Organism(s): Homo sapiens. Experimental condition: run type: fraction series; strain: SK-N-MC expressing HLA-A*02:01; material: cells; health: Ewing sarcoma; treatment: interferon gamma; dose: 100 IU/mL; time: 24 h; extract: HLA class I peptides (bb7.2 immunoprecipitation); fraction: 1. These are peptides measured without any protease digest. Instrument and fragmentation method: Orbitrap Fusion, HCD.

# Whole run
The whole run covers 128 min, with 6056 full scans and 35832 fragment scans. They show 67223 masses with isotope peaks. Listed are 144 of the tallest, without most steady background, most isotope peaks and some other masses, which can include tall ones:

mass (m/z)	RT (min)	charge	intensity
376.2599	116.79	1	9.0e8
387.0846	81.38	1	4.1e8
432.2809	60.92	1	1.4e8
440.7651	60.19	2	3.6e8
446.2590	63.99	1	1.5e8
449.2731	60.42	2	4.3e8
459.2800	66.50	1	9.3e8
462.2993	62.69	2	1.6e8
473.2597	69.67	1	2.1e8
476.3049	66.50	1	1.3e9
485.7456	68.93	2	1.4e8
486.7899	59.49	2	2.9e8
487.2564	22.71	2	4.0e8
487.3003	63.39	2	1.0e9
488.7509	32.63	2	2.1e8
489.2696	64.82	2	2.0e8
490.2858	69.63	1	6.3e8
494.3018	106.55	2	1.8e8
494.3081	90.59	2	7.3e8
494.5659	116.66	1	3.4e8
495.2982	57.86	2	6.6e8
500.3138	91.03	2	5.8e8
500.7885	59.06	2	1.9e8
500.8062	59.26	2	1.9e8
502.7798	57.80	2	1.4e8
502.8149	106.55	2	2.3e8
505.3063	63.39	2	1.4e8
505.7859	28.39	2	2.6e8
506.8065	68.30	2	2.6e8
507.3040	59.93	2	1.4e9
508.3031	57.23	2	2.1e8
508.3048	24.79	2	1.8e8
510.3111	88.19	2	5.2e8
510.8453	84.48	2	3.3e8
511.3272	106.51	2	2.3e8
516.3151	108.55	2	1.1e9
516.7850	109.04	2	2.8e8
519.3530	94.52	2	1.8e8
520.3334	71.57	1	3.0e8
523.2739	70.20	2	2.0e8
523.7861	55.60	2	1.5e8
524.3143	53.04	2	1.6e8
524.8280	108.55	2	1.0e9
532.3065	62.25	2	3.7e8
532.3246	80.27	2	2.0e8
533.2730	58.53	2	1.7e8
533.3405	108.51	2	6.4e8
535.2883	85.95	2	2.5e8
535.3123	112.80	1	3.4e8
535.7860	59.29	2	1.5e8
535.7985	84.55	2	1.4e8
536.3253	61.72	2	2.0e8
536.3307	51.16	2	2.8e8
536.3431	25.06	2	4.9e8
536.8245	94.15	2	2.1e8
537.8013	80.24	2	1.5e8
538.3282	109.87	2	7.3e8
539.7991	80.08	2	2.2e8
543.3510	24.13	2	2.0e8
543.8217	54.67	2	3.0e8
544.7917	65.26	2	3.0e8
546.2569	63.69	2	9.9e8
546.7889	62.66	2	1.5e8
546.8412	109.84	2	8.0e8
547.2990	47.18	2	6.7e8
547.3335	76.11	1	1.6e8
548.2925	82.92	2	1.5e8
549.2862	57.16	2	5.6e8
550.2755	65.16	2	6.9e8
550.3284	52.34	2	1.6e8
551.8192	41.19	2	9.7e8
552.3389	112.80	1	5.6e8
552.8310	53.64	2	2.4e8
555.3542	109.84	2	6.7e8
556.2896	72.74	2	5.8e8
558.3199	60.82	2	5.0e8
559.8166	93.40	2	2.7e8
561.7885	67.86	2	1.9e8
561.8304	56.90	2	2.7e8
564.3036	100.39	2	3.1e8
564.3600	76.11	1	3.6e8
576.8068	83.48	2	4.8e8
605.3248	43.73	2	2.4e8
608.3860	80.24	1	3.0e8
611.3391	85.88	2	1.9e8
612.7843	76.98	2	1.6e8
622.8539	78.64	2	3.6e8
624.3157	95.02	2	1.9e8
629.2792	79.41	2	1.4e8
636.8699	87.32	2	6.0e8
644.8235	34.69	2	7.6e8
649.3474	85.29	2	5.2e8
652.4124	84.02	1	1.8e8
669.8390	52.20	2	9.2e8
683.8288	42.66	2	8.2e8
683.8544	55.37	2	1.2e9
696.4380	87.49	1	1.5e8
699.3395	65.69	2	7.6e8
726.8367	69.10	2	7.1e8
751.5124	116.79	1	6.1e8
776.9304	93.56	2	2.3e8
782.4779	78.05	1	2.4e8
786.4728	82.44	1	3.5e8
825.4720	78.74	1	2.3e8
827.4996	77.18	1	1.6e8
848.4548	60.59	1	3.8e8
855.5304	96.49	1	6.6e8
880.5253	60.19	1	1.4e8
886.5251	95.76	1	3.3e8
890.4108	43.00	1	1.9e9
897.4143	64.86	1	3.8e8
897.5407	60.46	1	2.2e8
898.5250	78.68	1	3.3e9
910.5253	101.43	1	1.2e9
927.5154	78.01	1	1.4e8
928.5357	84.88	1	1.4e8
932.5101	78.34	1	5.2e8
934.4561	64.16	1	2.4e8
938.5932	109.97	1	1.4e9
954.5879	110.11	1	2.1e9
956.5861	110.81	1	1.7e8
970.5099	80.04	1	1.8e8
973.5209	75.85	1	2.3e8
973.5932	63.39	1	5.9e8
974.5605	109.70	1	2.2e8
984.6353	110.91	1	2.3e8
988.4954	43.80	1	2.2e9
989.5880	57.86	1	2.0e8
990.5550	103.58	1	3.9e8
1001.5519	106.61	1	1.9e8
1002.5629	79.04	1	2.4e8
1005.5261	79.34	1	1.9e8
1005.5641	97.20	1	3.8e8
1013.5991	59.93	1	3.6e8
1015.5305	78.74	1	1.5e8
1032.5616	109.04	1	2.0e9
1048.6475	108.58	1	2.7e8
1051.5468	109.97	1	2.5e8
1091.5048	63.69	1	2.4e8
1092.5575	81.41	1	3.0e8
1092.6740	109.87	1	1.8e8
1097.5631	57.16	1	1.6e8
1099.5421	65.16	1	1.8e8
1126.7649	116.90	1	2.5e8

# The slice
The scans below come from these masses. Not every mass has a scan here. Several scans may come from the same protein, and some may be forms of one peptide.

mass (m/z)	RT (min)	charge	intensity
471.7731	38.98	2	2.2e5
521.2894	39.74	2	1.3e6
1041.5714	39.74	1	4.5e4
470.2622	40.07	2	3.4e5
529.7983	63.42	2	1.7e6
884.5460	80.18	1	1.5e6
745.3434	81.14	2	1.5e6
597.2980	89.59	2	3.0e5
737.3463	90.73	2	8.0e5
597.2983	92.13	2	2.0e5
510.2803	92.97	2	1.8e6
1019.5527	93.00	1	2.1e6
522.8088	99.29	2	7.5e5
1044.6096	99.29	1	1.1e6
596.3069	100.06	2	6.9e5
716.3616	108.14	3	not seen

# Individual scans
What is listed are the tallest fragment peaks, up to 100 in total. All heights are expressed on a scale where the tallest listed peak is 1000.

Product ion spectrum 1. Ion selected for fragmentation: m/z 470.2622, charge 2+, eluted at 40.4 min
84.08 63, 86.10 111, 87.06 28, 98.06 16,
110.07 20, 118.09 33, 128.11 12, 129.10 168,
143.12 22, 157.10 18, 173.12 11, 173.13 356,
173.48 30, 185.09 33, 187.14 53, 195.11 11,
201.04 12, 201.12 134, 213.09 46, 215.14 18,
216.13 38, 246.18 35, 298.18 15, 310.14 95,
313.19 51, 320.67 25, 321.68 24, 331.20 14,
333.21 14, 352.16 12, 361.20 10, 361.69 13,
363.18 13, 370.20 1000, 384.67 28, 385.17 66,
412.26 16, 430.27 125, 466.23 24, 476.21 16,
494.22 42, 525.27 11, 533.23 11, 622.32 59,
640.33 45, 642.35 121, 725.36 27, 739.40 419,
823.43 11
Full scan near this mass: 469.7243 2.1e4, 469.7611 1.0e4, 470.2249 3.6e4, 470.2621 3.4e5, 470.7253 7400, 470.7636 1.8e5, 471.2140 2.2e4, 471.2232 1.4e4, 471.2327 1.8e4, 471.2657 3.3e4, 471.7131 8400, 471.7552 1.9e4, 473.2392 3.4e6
Peak labels:
118.09	y1
246.18	y2
333.21	y3
430.27	y4
642.35	y6
321.68	y6^2
739.40	y7
370.20	y7^2
201.12	b2
298.18	b3
412.26	y4-H2O
361.20	y7-H2O^2
361.69	y7-NH3^2
173.13	a2
157.10	PS-CO internal
185.09	PS internal
195.11	PP internal
213.09	PD internal
216.13	SK internal
310.14	PPD internal
313.19	PSK internal
494.22	PPDPS internal
525.27	PDPSK internal
622.32	PPDPSK internal
84.08	imm. K-NH3
86.10	imm. L/I
Peptide candidates:
- SLPPDPSKV (confidence 0.99)

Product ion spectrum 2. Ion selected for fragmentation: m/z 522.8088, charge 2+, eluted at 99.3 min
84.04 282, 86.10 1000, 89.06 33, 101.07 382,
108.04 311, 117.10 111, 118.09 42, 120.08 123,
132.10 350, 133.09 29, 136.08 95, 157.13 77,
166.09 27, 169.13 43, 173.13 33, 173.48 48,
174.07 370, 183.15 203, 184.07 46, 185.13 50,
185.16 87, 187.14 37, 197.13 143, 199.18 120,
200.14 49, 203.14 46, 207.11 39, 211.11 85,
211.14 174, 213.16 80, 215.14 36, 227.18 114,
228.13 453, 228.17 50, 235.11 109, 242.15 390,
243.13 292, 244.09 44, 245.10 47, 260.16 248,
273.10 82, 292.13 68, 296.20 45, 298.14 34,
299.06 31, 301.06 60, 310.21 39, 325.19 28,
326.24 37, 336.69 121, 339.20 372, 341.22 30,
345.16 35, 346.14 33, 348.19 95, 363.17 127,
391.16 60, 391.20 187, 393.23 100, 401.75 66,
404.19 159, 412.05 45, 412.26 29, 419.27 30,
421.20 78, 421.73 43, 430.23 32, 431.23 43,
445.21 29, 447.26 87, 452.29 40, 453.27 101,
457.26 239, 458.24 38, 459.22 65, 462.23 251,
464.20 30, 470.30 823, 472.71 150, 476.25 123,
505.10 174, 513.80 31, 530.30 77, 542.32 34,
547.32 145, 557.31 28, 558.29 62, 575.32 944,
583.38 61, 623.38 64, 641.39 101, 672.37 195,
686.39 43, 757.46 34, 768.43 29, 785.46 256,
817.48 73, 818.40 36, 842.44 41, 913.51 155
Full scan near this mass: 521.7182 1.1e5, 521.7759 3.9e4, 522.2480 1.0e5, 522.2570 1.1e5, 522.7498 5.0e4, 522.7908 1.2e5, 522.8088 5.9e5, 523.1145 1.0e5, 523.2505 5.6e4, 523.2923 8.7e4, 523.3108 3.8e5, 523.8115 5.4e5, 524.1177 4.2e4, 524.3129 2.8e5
Peak labels:
132.10	y1
260.16	y2
470.30	y4
583.38	y5
817.48	y7
228.13	b2
391.20	b3
462.23	b4
575.32	b5
672.37	b6
785.46	b7
913.51	b8
242.15	y2-H2O
243.13	y2-NH3
452.29	y4-H2O
453.27	y4-NH3
211.11	b2-NH3
445.21	b4-NH3
557.31	b5-H2O
558.29	b5-NH3
768.43	b7-NH3
200.14	a2
547.32	a5
757.46	a7
157.13	AL-CO internal
183.15	LP-CO internal
185.13	AL internal
207.11	YA-CO internal
211.14	LP internal
235.11	YA internal
292.13	QY internal
339.20	PLQ internal
348.19	YAL internal
363.17	QYA internal
476.25	QYAL internal
84.04	imm. Q-NH3
86.10	imm. L/I
101.07	imm. Q
136.08	imm. Y
Peptide candidates:
- VQYALPLQL (confidence 0.99)

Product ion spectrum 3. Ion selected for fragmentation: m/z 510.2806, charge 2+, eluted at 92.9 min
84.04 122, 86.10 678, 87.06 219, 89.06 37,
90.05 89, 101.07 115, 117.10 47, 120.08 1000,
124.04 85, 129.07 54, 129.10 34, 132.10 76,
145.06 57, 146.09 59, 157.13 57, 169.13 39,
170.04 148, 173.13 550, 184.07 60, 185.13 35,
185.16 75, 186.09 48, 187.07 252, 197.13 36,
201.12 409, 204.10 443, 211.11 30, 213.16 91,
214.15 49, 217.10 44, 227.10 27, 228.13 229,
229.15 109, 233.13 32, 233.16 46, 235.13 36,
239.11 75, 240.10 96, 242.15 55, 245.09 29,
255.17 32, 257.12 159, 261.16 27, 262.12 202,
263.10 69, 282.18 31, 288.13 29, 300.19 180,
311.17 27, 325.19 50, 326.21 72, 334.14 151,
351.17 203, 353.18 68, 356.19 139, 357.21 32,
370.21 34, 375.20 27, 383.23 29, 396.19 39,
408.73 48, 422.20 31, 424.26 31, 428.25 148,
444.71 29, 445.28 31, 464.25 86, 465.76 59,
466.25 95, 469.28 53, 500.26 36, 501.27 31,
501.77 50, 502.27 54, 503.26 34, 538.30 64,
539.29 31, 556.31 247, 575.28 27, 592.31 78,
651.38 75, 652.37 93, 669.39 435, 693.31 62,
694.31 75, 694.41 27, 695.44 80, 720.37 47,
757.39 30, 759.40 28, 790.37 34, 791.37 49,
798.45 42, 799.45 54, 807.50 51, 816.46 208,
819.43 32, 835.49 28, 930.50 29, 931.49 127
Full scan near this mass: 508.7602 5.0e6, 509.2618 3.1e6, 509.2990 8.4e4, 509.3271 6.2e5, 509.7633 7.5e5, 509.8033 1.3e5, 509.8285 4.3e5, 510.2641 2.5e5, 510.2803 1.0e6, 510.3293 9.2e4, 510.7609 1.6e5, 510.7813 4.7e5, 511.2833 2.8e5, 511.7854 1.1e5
Peak labels:
90.05	y1
204.10	y2
351.17	y3
464.25	y4
592.31	y5
720.37	y6
819.43	y7
201.12	b2
300.19	b3
428.25	b4
556.31	b5
669.39	b6
816.46	b7
930.50	b8
186.09	y2-H2O
187.07	y2-NH3
334.14	y3-NH3
575.28	y5-NH3
282.18	b3-H2O
538.30	b5-H2O
651.38	b6-H2O
652.37	b6-NH3
798.45	b7-H2O
173.13	a2
501.77	prec-NH3^2
185.16	LV-CO internal
213.16	LV internal
214.15	QI-CO internal
228.13	VQ internal
233.16	IF-CO internal
242.15	QI internal
257.12	QQ internal
261.16	IF internal
262.12	FN internal
356.19	VQQ internal
370.21	QQI internal
375.20	IFN internal
469.28	LVQQ internal
503.26	QIFN internal
84.04	imm. Q-NH3
86.10	imm. L/I
87.06	imm. N
101.07	imm. Q
120.08	imm. F
502.27	prec-NH3^2 M+1
Peptide candidates:
- SLVQQIFNA (confidence 0.99)

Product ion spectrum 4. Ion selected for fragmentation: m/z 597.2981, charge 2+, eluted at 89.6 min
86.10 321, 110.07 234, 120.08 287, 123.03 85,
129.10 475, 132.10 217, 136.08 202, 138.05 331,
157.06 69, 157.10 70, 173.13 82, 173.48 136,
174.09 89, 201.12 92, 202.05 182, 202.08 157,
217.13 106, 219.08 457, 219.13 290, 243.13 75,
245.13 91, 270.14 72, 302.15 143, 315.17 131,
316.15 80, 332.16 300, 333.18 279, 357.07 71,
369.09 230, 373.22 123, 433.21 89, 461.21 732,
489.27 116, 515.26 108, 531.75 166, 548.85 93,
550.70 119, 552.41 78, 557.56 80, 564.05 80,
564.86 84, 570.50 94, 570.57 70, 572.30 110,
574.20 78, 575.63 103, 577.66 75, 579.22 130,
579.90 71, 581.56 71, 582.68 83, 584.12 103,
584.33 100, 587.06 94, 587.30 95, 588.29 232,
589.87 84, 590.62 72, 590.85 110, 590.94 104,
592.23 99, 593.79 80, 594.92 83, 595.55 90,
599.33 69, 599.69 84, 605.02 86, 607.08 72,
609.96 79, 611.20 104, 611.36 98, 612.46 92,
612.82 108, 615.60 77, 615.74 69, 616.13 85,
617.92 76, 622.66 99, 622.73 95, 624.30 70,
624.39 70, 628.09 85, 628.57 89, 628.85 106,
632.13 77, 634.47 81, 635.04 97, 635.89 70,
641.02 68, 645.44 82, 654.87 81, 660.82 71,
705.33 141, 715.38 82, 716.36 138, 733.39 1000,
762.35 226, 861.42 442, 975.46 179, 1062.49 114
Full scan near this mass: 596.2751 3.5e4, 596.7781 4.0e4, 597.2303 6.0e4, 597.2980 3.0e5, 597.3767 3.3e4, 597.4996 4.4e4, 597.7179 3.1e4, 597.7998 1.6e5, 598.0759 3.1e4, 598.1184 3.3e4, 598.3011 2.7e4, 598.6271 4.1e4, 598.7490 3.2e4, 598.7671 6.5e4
Peak labels:
132.10	y1
219.13	y2
333.18	y3
489.27	y5
733.39	y7
219.08	b2
332.16	b3
461.21	b4
705.33	b6
762.35	b7
861.42	b8
975.46	b9
1062.49	b10
201.12	y2-H2O
315.17	y3-H2O
316.15	y3-NH3
715.38	y7-H2O
716.36	y7-NH3
433.21	a4
588.29	prec-H2O^2
129.10	GV-CO internal
157.10	GV internal
174.09	NS-CO internal
202.08	NS internal
217.13	PF-CO internal
243.13	LE internal
245.13	PF internal
302.15	PFG internal
515.26	PFGVN internal
86.10	imm. L/I
120.08	imm. F
Peptide candidates:
- AM[+15.9949]LEPFGVNSL (confidence 0.99)

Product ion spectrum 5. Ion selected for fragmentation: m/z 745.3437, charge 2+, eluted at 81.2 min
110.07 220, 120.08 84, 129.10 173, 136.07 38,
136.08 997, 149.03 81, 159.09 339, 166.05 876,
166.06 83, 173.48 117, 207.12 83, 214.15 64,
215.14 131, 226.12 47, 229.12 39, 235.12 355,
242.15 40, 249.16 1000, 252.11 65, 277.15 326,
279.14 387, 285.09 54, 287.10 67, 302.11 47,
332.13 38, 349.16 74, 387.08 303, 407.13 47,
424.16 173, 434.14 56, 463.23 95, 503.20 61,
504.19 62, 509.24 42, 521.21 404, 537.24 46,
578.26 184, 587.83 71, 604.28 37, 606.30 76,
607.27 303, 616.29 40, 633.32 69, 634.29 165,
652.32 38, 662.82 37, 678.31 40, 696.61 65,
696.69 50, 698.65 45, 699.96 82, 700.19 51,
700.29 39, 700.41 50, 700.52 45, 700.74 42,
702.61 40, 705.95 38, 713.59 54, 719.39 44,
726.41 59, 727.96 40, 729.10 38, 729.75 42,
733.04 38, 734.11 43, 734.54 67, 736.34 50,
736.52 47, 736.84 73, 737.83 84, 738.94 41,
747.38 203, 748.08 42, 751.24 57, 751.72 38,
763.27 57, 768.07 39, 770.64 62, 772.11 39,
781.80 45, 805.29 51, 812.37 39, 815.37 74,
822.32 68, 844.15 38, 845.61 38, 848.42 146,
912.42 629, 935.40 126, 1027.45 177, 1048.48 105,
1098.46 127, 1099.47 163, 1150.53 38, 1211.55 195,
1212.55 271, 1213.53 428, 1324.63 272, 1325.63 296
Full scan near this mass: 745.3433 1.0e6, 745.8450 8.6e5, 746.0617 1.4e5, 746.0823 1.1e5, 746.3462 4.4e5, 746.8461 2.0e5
Peak labels:
166.05	y1
279.14	y2
678.31	y6
815.37	y7
912.42	y8
1027.45	y9
1213.53	y10
607.27	y10^2
277.15	b2
463.23	b3
578.26	b4
812.37	b6
1098.46	b9
1211.55	b10
1324.63	b11
662.82	b11^2
215.14	y2-CH4SO
848.42	y8-CH4SO
249.16	a2
736.34	prec-H2O^2
207.12	PH-CO internal
229.12	DI internal
235.12	PH internal
252.11	HN internal
287.10	NGD internal
302.11	WD internal
349.16	PHN internal
424.16	HNGD internal
521.21	PHNGD internal
634.29	PHNGDI internal
110.07	imm. H
136.08	imm. Y
159.09	imm. W
736.84	prec-H2O^2 M+1
1099.47	b9 M+1
1212.55	b10 M+1
1325.63	b11 M+1
Peptide candidates:
- YIWDPHNGDILM[+15.9949] (confidence 0.99)

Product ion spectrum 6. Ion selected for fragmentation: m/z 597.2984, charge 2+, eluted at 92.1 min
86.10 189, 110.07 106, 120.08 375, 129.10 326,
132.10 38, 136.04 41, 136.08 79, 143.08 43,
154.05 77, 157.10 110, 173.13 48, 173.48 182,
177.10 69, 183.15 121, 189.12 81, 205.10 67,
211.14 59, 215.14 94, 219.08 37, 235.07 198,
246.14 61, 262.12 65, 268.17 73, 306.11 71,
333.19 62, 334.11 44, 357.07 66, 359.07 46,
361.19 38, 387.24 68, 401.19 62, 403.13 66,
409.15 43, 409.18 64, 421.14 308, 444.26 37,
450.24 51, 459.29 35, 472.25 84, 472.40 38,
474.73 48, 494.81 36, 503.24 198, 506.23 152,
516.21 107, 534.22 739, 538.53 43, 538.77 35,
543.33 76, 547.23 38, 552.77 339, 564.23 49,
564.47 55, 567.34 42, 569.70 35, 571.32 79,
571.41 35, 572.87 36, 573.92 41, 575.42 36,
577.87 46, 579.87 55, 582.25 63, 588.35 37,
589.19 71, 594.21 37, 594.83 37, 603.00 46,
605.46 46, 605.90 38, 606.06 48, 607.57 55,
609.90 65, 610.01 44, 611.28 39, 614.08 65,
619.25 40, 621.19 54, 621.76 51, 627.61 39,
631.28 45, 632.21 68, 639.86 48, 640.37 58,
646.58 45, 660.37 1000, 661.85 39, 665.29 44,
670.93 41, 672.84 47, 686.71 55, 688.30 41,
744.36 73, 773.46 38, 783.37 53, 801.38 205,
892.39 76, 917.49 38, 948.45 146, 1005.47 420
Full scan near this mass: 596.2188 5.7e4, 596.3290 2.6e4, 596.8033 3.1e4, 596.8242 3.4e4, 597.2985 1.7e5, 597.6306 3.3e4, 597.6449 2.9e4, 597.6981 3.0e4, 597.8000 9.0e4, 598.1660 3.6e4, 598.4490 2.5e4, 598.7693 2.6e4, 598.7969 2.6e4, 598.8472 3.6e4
Peak labels:
189.12	y2
246.14	y3
450.24	y5
660.37	y7
773.46	y8
235.07	b2
306.11	b3
421.14	b4
534.22	b5
631.28	b6
744.36	b7
801.38	b8
948.45	b9
1005.47	b10
403.13	b4-H2O
516.21	b5-H2O
783.37	b8-H2O
506.23	a5
129.10	GV-CO internal
157.10	GV internal
177.10	GF-CO internal
183.15	IP-CO internal
205.10	GF internal
211.14	IP internal
219.08	M[+15.9949]A internal
262.12	GFG internal
268.17	PLG internal
334.11	M[+15.9949]AD internal
361.19	GFGV internal
472.25	PLGFG internal
571.32	PLGFGV internal
86.10	imm. L/I
120.08	imm. F
Peptide candidates:
- SM[+15.9949]ADIPLGFGVA (confidence 0.99)

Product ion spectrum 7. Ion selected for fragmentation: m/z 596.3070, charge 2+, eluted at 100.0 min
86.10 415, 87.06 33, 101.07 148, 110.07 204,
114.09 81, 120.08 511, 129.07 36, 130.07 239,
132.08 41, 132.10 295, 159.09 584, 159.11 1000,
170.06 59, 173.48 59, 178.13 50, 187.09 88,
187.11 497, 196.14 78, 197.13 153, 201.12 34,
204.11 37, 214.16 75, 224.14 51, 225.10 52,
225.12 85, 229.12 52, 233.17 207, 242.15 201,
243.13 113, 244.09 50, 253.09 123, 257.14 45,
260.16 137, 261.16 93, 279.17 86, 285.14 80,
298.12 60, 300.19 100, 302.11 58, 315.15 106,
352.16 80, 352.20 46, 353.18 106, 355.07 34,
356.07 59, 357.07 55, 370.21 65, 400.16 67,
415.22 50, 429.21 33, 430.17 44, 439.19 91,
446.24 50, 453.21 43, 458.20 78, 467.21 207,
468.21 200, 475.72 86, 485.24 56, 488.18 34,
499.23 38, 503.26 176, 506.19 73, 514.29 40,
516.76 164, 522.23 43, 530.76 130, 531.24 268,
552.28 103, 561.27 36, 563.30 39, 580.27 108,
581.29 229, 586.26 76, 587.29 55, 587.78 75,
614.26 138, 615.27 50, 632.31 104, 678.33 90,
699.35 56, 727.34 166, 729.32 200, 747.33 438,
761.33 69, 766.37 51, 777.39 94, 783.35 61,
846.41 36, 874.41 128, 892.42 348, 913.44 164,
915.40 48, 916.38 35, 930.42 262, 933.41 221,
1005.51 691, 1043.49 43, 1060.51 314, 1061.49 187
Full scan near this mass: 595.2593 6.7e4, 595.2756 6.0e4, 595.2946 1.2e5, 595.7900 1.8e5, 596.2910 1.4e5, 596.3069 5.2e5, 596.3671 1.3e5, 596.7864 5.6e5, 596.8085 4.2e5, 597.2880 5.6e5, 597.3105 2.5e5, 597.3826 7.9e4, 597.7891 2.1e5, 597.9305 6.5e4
Peak labels:
132.10	y1
279.17	y2
563.30	y4
678.33	y5
777.39	y6
892.42	y7
1005.51	y8
503.26	y8^2
187.11	b2
300.19	b3
415.22	b4
514.29	b5
766.37	b7
913.44	b8
1060.51	b9
530.76	b9^2
114.09	y1-H2O
261.16	y2-H2O
874.41	y7-H2O
159.11	a2
201.12	ID-CO internal
225.10	DH-CO internal
229.12	ID internal
253.09	DH internal
257.14	HF-CO internal
285.14	HF internal
352.16	VDH internal
400.16	DHF internal
499.23	VDHF internal
86.10	imm. L/I
110.07	imm. H
120.08	imm. F
Peptide candidates:
- SVIDVDHFFL (confidence 0.99)

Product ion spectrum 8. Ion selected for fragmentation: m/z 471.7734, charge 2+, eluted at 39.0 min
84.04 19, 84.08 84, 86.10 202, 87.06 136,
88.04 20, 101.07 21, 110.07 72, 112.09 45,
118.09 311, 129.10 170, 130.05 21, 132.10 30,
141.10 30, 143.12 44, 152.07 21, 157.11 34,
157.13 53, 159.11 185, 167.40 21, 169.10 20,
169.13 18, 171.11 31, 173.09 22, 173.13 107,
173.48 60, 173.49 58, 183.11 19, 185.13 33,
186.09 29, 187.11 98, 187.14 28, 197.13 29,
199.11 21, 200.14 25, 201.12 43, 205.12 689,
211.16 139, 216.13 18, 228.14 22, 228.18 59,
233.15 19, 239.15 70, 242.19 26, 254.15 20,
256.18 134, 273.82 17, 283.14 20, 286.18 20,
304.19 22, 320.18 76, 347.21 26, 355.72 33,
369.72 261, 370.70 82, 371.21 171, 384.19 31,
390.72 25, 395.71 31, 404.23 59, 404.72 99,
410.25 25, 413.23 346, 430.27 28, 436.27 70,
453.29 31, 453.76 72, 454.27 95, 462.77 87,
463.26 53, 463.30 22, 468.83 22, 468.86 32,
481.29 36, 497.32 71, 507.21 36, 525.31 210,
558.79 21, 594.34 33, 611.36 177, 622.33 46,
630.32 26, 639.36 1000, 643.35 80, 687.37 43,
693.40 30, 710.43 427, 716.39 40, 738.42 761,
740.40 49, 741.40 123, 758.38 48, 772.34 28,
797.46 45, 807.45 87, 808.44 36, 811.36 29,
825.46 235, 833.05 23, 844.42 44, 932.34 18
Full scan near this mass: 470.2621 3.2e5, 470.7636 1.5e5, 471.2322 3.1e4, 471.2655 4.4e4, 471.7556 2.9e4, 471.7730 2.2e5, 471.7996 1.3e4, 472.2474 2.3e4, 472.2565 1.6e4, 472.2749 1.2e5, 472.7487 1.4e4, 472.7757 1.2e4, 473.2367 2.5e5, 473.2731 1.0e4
Peak labels:
118.09	y1
205.12	y2
304.19	y3
687.37	y7
256.18	b2
454.27	b4
525.31	b5
639.36	b6
320.18	b6^2
738.42	b7
369.72	b7^2
825.46	b8
413.23	b8^2
187.11	y2-H2O
286.18	y3-H2O
239.15	b2-NH3
436.27	b4-H2O
254.15	b5-H2O^2
622.33	b6-NH3
807.45	b8-H2O
404.23	b8-H2O^2
404.72	b8-NH3^2
228.18	a2
497.32	a5
611.36	a6
710.43	a7
797.46	a8
462.77	prec-H2O^2
463.26	prec-NH3^2
169.13	VP-CO internal
171.11	PT-CO internal
173.09	TA internal
186.09	AN internal
197.13	VP internal
199.11	PT internal
384.19	PTAN internal
87.06	imm. N
112.09	imm. R-NH3
Peptide candidates:
- RVPTANVSV (confidence 0.99)

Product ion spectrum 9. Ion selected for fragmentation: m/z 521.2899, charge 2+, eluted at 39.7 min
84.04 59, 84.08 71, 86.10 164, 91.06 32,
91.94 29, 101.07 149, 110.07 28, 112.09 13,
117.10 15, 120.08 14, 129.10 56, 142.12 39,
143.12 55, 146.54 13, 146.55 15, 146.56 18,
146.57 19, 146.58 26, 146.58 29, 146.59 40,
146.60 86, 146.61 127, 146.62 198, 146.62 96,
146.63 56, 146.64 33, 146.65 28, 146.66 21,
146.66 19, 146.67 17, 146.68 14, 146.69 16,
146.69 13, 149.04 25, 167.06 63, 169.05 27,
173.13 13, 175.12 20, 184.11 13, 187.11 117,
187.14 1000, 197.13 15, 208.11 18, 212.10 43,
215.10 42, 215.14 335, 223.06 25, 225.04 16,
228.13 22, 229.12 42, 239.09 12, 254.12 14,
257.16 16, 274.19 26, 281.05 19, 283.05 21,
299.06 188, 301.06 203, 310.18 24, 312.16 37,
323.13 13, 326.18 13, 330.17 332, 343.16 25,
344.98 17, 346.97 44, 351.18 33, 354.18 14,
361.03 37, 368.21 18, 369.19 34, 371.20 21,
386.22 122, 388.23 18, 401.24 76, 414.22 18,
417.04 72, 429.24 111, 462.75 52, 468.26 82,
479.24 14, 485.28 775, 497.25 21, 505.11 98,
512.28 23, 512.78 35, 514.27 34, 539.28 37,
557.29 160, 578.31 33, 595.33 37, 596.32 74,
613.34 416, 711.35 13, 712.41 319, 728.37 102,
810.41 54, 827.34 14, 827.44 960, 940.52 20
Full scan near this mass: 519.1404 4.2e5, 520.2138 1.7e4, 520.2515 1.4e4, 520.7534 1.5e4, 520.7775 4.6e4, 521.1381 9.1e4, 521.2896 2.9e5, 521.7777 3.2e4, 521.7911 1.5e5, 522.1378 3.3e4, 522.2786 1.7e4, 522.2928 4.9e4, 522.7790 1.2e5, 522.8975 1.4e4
Peak labels:
274.19	y2
388.23	y3
485.28	y4
613.34	y5
712.41	y6
827.44	y7
414.22	y7^2
940.52	y8
215.14	b2
330.17	b3
429.24	b4
557.29	b5
462.75	b8^2
257.16	y2-NH3
371.20	y3-NH3
468.26	y4-NH3
596.32	y5-NH3
810.41	y7-NH3
197.13	b2-H2O
312.16	b3-H2O
539.28	b5-H2O
187.14	a2
401.24	a4
512.28	prec-H2O^2
512.78	prec-NH3^2
184.11	PN-CO internal
187.11	DV-CO internal
212.10	PN internal
215.10	DV internal
228.13	VQ internal
229.12	LD internal
343.16	DVQ internal
368.21	PNR internal
84.04	imm. Q-NH3
86.10	imm. L/I
101.07	imm. Q
112.09	imm. R-NH3
Peptide candidates:
- TLDVQPNRV (confidence 0.99)

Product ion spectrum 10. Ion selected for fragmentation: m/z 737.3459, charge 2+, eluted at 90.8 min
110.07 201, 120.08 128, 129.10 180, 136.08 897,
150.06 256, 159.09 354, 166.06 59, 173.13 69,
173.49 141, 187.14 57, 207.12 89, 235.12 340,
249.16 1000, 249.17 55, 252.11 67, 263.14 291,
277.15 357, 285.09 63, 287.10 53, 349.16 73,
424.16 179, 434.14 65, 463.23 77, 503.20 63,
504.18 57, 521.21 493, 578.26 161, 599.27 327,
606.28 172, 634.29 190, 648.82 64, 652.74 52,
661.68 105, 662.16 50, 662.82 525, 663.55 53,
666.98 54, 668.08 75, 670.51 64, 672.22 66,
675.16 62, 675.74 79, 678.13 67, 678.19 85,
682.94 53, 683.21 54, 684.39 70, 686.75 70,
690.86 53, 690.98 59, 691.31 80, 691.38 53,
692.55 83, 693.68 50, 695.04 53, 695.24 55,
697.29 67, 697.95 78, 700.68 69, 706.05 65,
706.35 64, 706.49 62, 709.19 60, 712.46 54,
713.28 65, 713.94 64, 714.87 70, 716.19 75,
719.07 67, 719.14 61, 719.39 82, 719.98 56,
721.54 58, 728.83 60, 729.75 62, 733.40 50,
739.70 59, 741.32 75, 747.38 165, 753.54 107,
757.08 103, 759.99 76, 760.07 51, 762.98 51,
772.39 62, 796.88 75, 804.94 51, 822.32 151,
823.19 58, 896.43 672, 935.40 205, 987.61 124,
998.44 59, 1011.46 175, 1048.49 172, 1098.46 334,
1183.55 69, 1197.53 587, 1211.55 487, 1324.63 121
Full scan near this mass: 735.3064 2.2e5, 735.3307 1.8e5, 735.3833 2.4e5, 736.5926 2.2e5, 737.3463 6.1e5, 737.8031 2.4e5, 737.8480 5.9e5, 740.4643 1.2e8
Compared with scan 5, this peptide measures about 16.00 Da lighter. Recurring here: that scan's b2, b3, b4, b9, b10, b11 and b11^2. Shifted by that mass: that scan's y1 to 150.06, y2 to 263.14, y8 to 896.43, y9 to 1011.46, y10 to 1197.53.
Peak labels:
150.06	y1
263.14	y2
896.43	y8
1011.46	y9
1197.53	y10
599.27	y10^2
277.15	b2
463.23	b3
578.26	b4
1098.46	b9
1211.55	b10
606.28	b10^2
1324.63	b11
662.82	b11^2
249.16	a2
1183.55	a10
728.83	prec-NH3^2
207.12	PH-CO internal
235.12	PH internal
252.11	HN internal
287.10	NGD internal
349.16	PHN internal
424.16	HNGD internal
521.21	PHNGD internal
634.29	PHNGDI internal
110.07	imm. H
136.08	imm. Y
159.09	imm. W
Peptide candidates:
- YIWDPHNGDILM (confidence 0.99)

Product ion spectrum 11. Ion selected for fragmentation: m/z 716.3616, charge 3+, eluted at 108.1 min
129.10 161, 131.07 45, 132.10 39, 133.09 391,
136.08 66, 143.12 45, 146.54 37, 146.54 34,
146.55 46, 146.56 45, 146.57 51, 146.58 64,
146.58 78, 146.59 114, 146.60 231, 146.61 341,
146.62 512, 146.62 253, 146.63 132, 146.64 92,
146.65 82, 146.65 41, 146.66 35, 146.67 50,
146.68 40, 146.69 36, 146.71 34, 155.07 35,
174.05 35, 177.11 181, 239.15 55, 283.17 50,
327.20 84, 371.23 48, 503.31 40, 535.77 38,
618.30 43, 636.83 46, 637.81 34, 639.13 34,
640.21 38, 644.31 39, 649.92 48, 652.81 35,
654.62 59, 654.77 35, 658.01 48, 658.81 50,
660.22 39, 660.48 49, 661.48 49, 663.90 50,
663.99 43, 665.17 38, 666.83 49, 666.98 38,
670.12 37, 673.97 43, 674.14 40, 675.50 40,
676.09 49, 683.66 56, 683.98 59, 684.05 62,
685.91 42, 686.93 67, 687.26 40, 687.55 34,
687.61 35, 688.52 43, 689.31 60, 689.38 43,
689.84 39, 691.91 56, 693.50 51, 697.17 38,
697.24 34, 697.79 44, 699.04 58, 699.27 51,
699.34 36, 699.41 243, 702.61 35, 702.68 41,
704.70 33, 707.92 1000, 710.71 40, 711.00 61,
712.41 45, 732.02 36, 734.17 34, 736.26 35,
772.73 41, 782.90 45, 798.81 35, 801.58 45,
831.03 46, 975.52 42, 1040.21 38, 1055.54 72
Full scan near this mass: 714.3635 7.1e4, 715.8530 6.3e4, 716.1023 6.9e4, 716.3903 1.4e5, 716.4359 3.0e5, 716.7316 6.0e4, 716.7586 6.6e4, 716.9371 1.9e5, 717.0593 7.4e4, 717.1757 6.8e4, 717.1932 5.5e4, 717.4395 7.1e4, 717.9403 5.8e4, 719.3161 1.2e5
Peak labels: none made
Peptide candidates: none found

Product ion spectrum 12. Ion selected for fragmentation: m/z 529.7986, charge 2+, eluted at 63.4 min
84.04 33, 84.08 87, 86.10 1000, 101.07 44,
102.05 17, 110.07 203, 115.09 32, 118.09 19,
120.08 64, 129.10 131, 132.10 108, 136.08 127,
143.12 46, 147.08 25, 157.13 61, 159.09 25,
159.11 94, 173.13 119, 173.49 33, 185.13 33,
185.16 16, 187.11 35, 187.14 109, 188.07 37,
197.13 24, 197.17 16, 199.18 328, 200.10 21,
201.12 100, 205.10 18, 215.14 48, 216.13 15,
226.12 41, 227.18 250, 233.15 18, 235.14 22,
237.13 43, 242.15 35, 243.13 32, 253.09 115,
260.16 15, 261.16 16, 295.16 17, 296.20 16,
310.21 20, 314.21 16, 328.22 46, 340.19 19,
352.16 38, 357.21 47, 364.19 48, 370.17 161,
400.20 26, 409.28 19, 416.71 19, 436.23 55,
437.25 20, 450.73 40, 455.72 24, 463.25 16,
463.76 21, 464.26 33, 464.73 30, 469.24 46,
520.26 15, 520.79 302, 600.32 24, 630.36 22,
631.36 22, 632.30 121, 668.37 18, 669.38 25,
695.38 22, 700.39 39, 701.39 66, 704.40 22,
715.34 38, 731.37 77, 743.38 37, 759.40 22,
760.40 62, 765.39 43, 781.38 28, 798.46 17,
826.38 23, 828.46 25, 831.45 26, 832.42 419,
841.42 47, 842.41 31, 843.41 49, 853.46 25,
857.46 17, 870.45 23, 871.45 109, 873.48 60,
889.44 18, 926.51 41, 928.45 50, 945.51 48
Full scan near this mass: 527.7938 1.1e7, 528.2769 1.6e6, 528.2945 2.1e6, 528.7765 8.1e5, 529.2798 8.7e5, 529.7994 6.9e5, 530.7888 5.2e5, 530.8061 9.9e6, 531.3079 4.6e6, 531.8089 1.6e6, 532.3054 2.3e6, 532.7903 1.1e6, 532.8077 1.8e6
Peak labels:
118.09	y1
370.17	y3
469.24	y4
632.30	y5
731.37	y6
832.42	y7
416.71	y7^2
945.51	y8
227.18	b2
328.22	b3
352.16	y3-H2O
226.12	y4-H2O^2
310.21	b3-H2O
409.28	b4-H2O
199.18	a2
520.79	prec-H2O^2
173.13	TV-CO internal
187.14	LT-CO internal
197.13	LT-H2O internal
201.12	TV internal
215.14	LT internal
237.13	VH internal
253.09	HD internal
296.20	LTV-H2O internal
314.21	LTV internal
364.19	TVY internal
400.20	YVH internal
463.25	TVYV internal
86.10	imm. L/I
110.07	imm. H
136.08	imm. Y
Peptide candidates:
- ILTVYVHDV (confidence 0.99)

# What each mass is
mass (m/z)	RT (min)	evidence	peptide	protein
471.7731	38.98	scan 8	RVPTANVSV	GAPDH
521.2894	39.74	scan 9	TLDVQPNRV	FAT4
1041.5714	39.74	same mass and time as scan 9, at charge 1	TLDVQPNRV	FAT4
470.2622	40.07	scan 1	SLPPDPSKV	FLNB
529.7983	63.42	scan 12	ILTVYVHDV	FAT4
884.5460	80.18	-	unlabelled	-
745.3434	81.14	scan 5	YIWDPHNGDILM[+15.9949]	WSB1
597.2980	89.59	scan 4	AM[+15.9949]LEPFGVNSL	FAT4
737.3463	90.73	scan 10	YIWDPHNGDILM	WSB1
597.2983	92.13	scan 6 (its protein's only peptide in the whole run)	SM[+15.9949]ADIPLGFGVA	NIP7 (rests on one peptide)
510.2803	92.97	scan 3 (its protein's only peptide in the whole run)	SLVQQIFNA	NPC1 (rests on one peptide)
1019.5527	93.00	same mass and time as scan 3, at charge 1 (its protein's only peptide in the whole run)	SLVQQIFNA	NPC1 (rests on one peptide)
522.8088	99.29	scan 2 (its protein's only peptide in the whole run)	VQYALPLQL	IPO8 (rests on one peptide)
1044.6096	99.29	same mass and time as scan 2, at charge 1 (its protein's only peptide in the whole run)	VQYALPLQL	IPO8 (rests on one peptide)
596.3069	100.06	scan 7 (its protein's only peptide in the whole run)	SVIDVDHFFL	TMEM267 (rests on one peptide)
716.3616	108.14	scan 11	unlabelled	-

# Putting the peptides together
- Scans 4, 9 and 12: 3 peptides of Protocadherin Fat 4 (FAT4, Q6V0I7). These scans cover residues 981-989, 4099-4107 and 4236-4246 of its 4981 residues.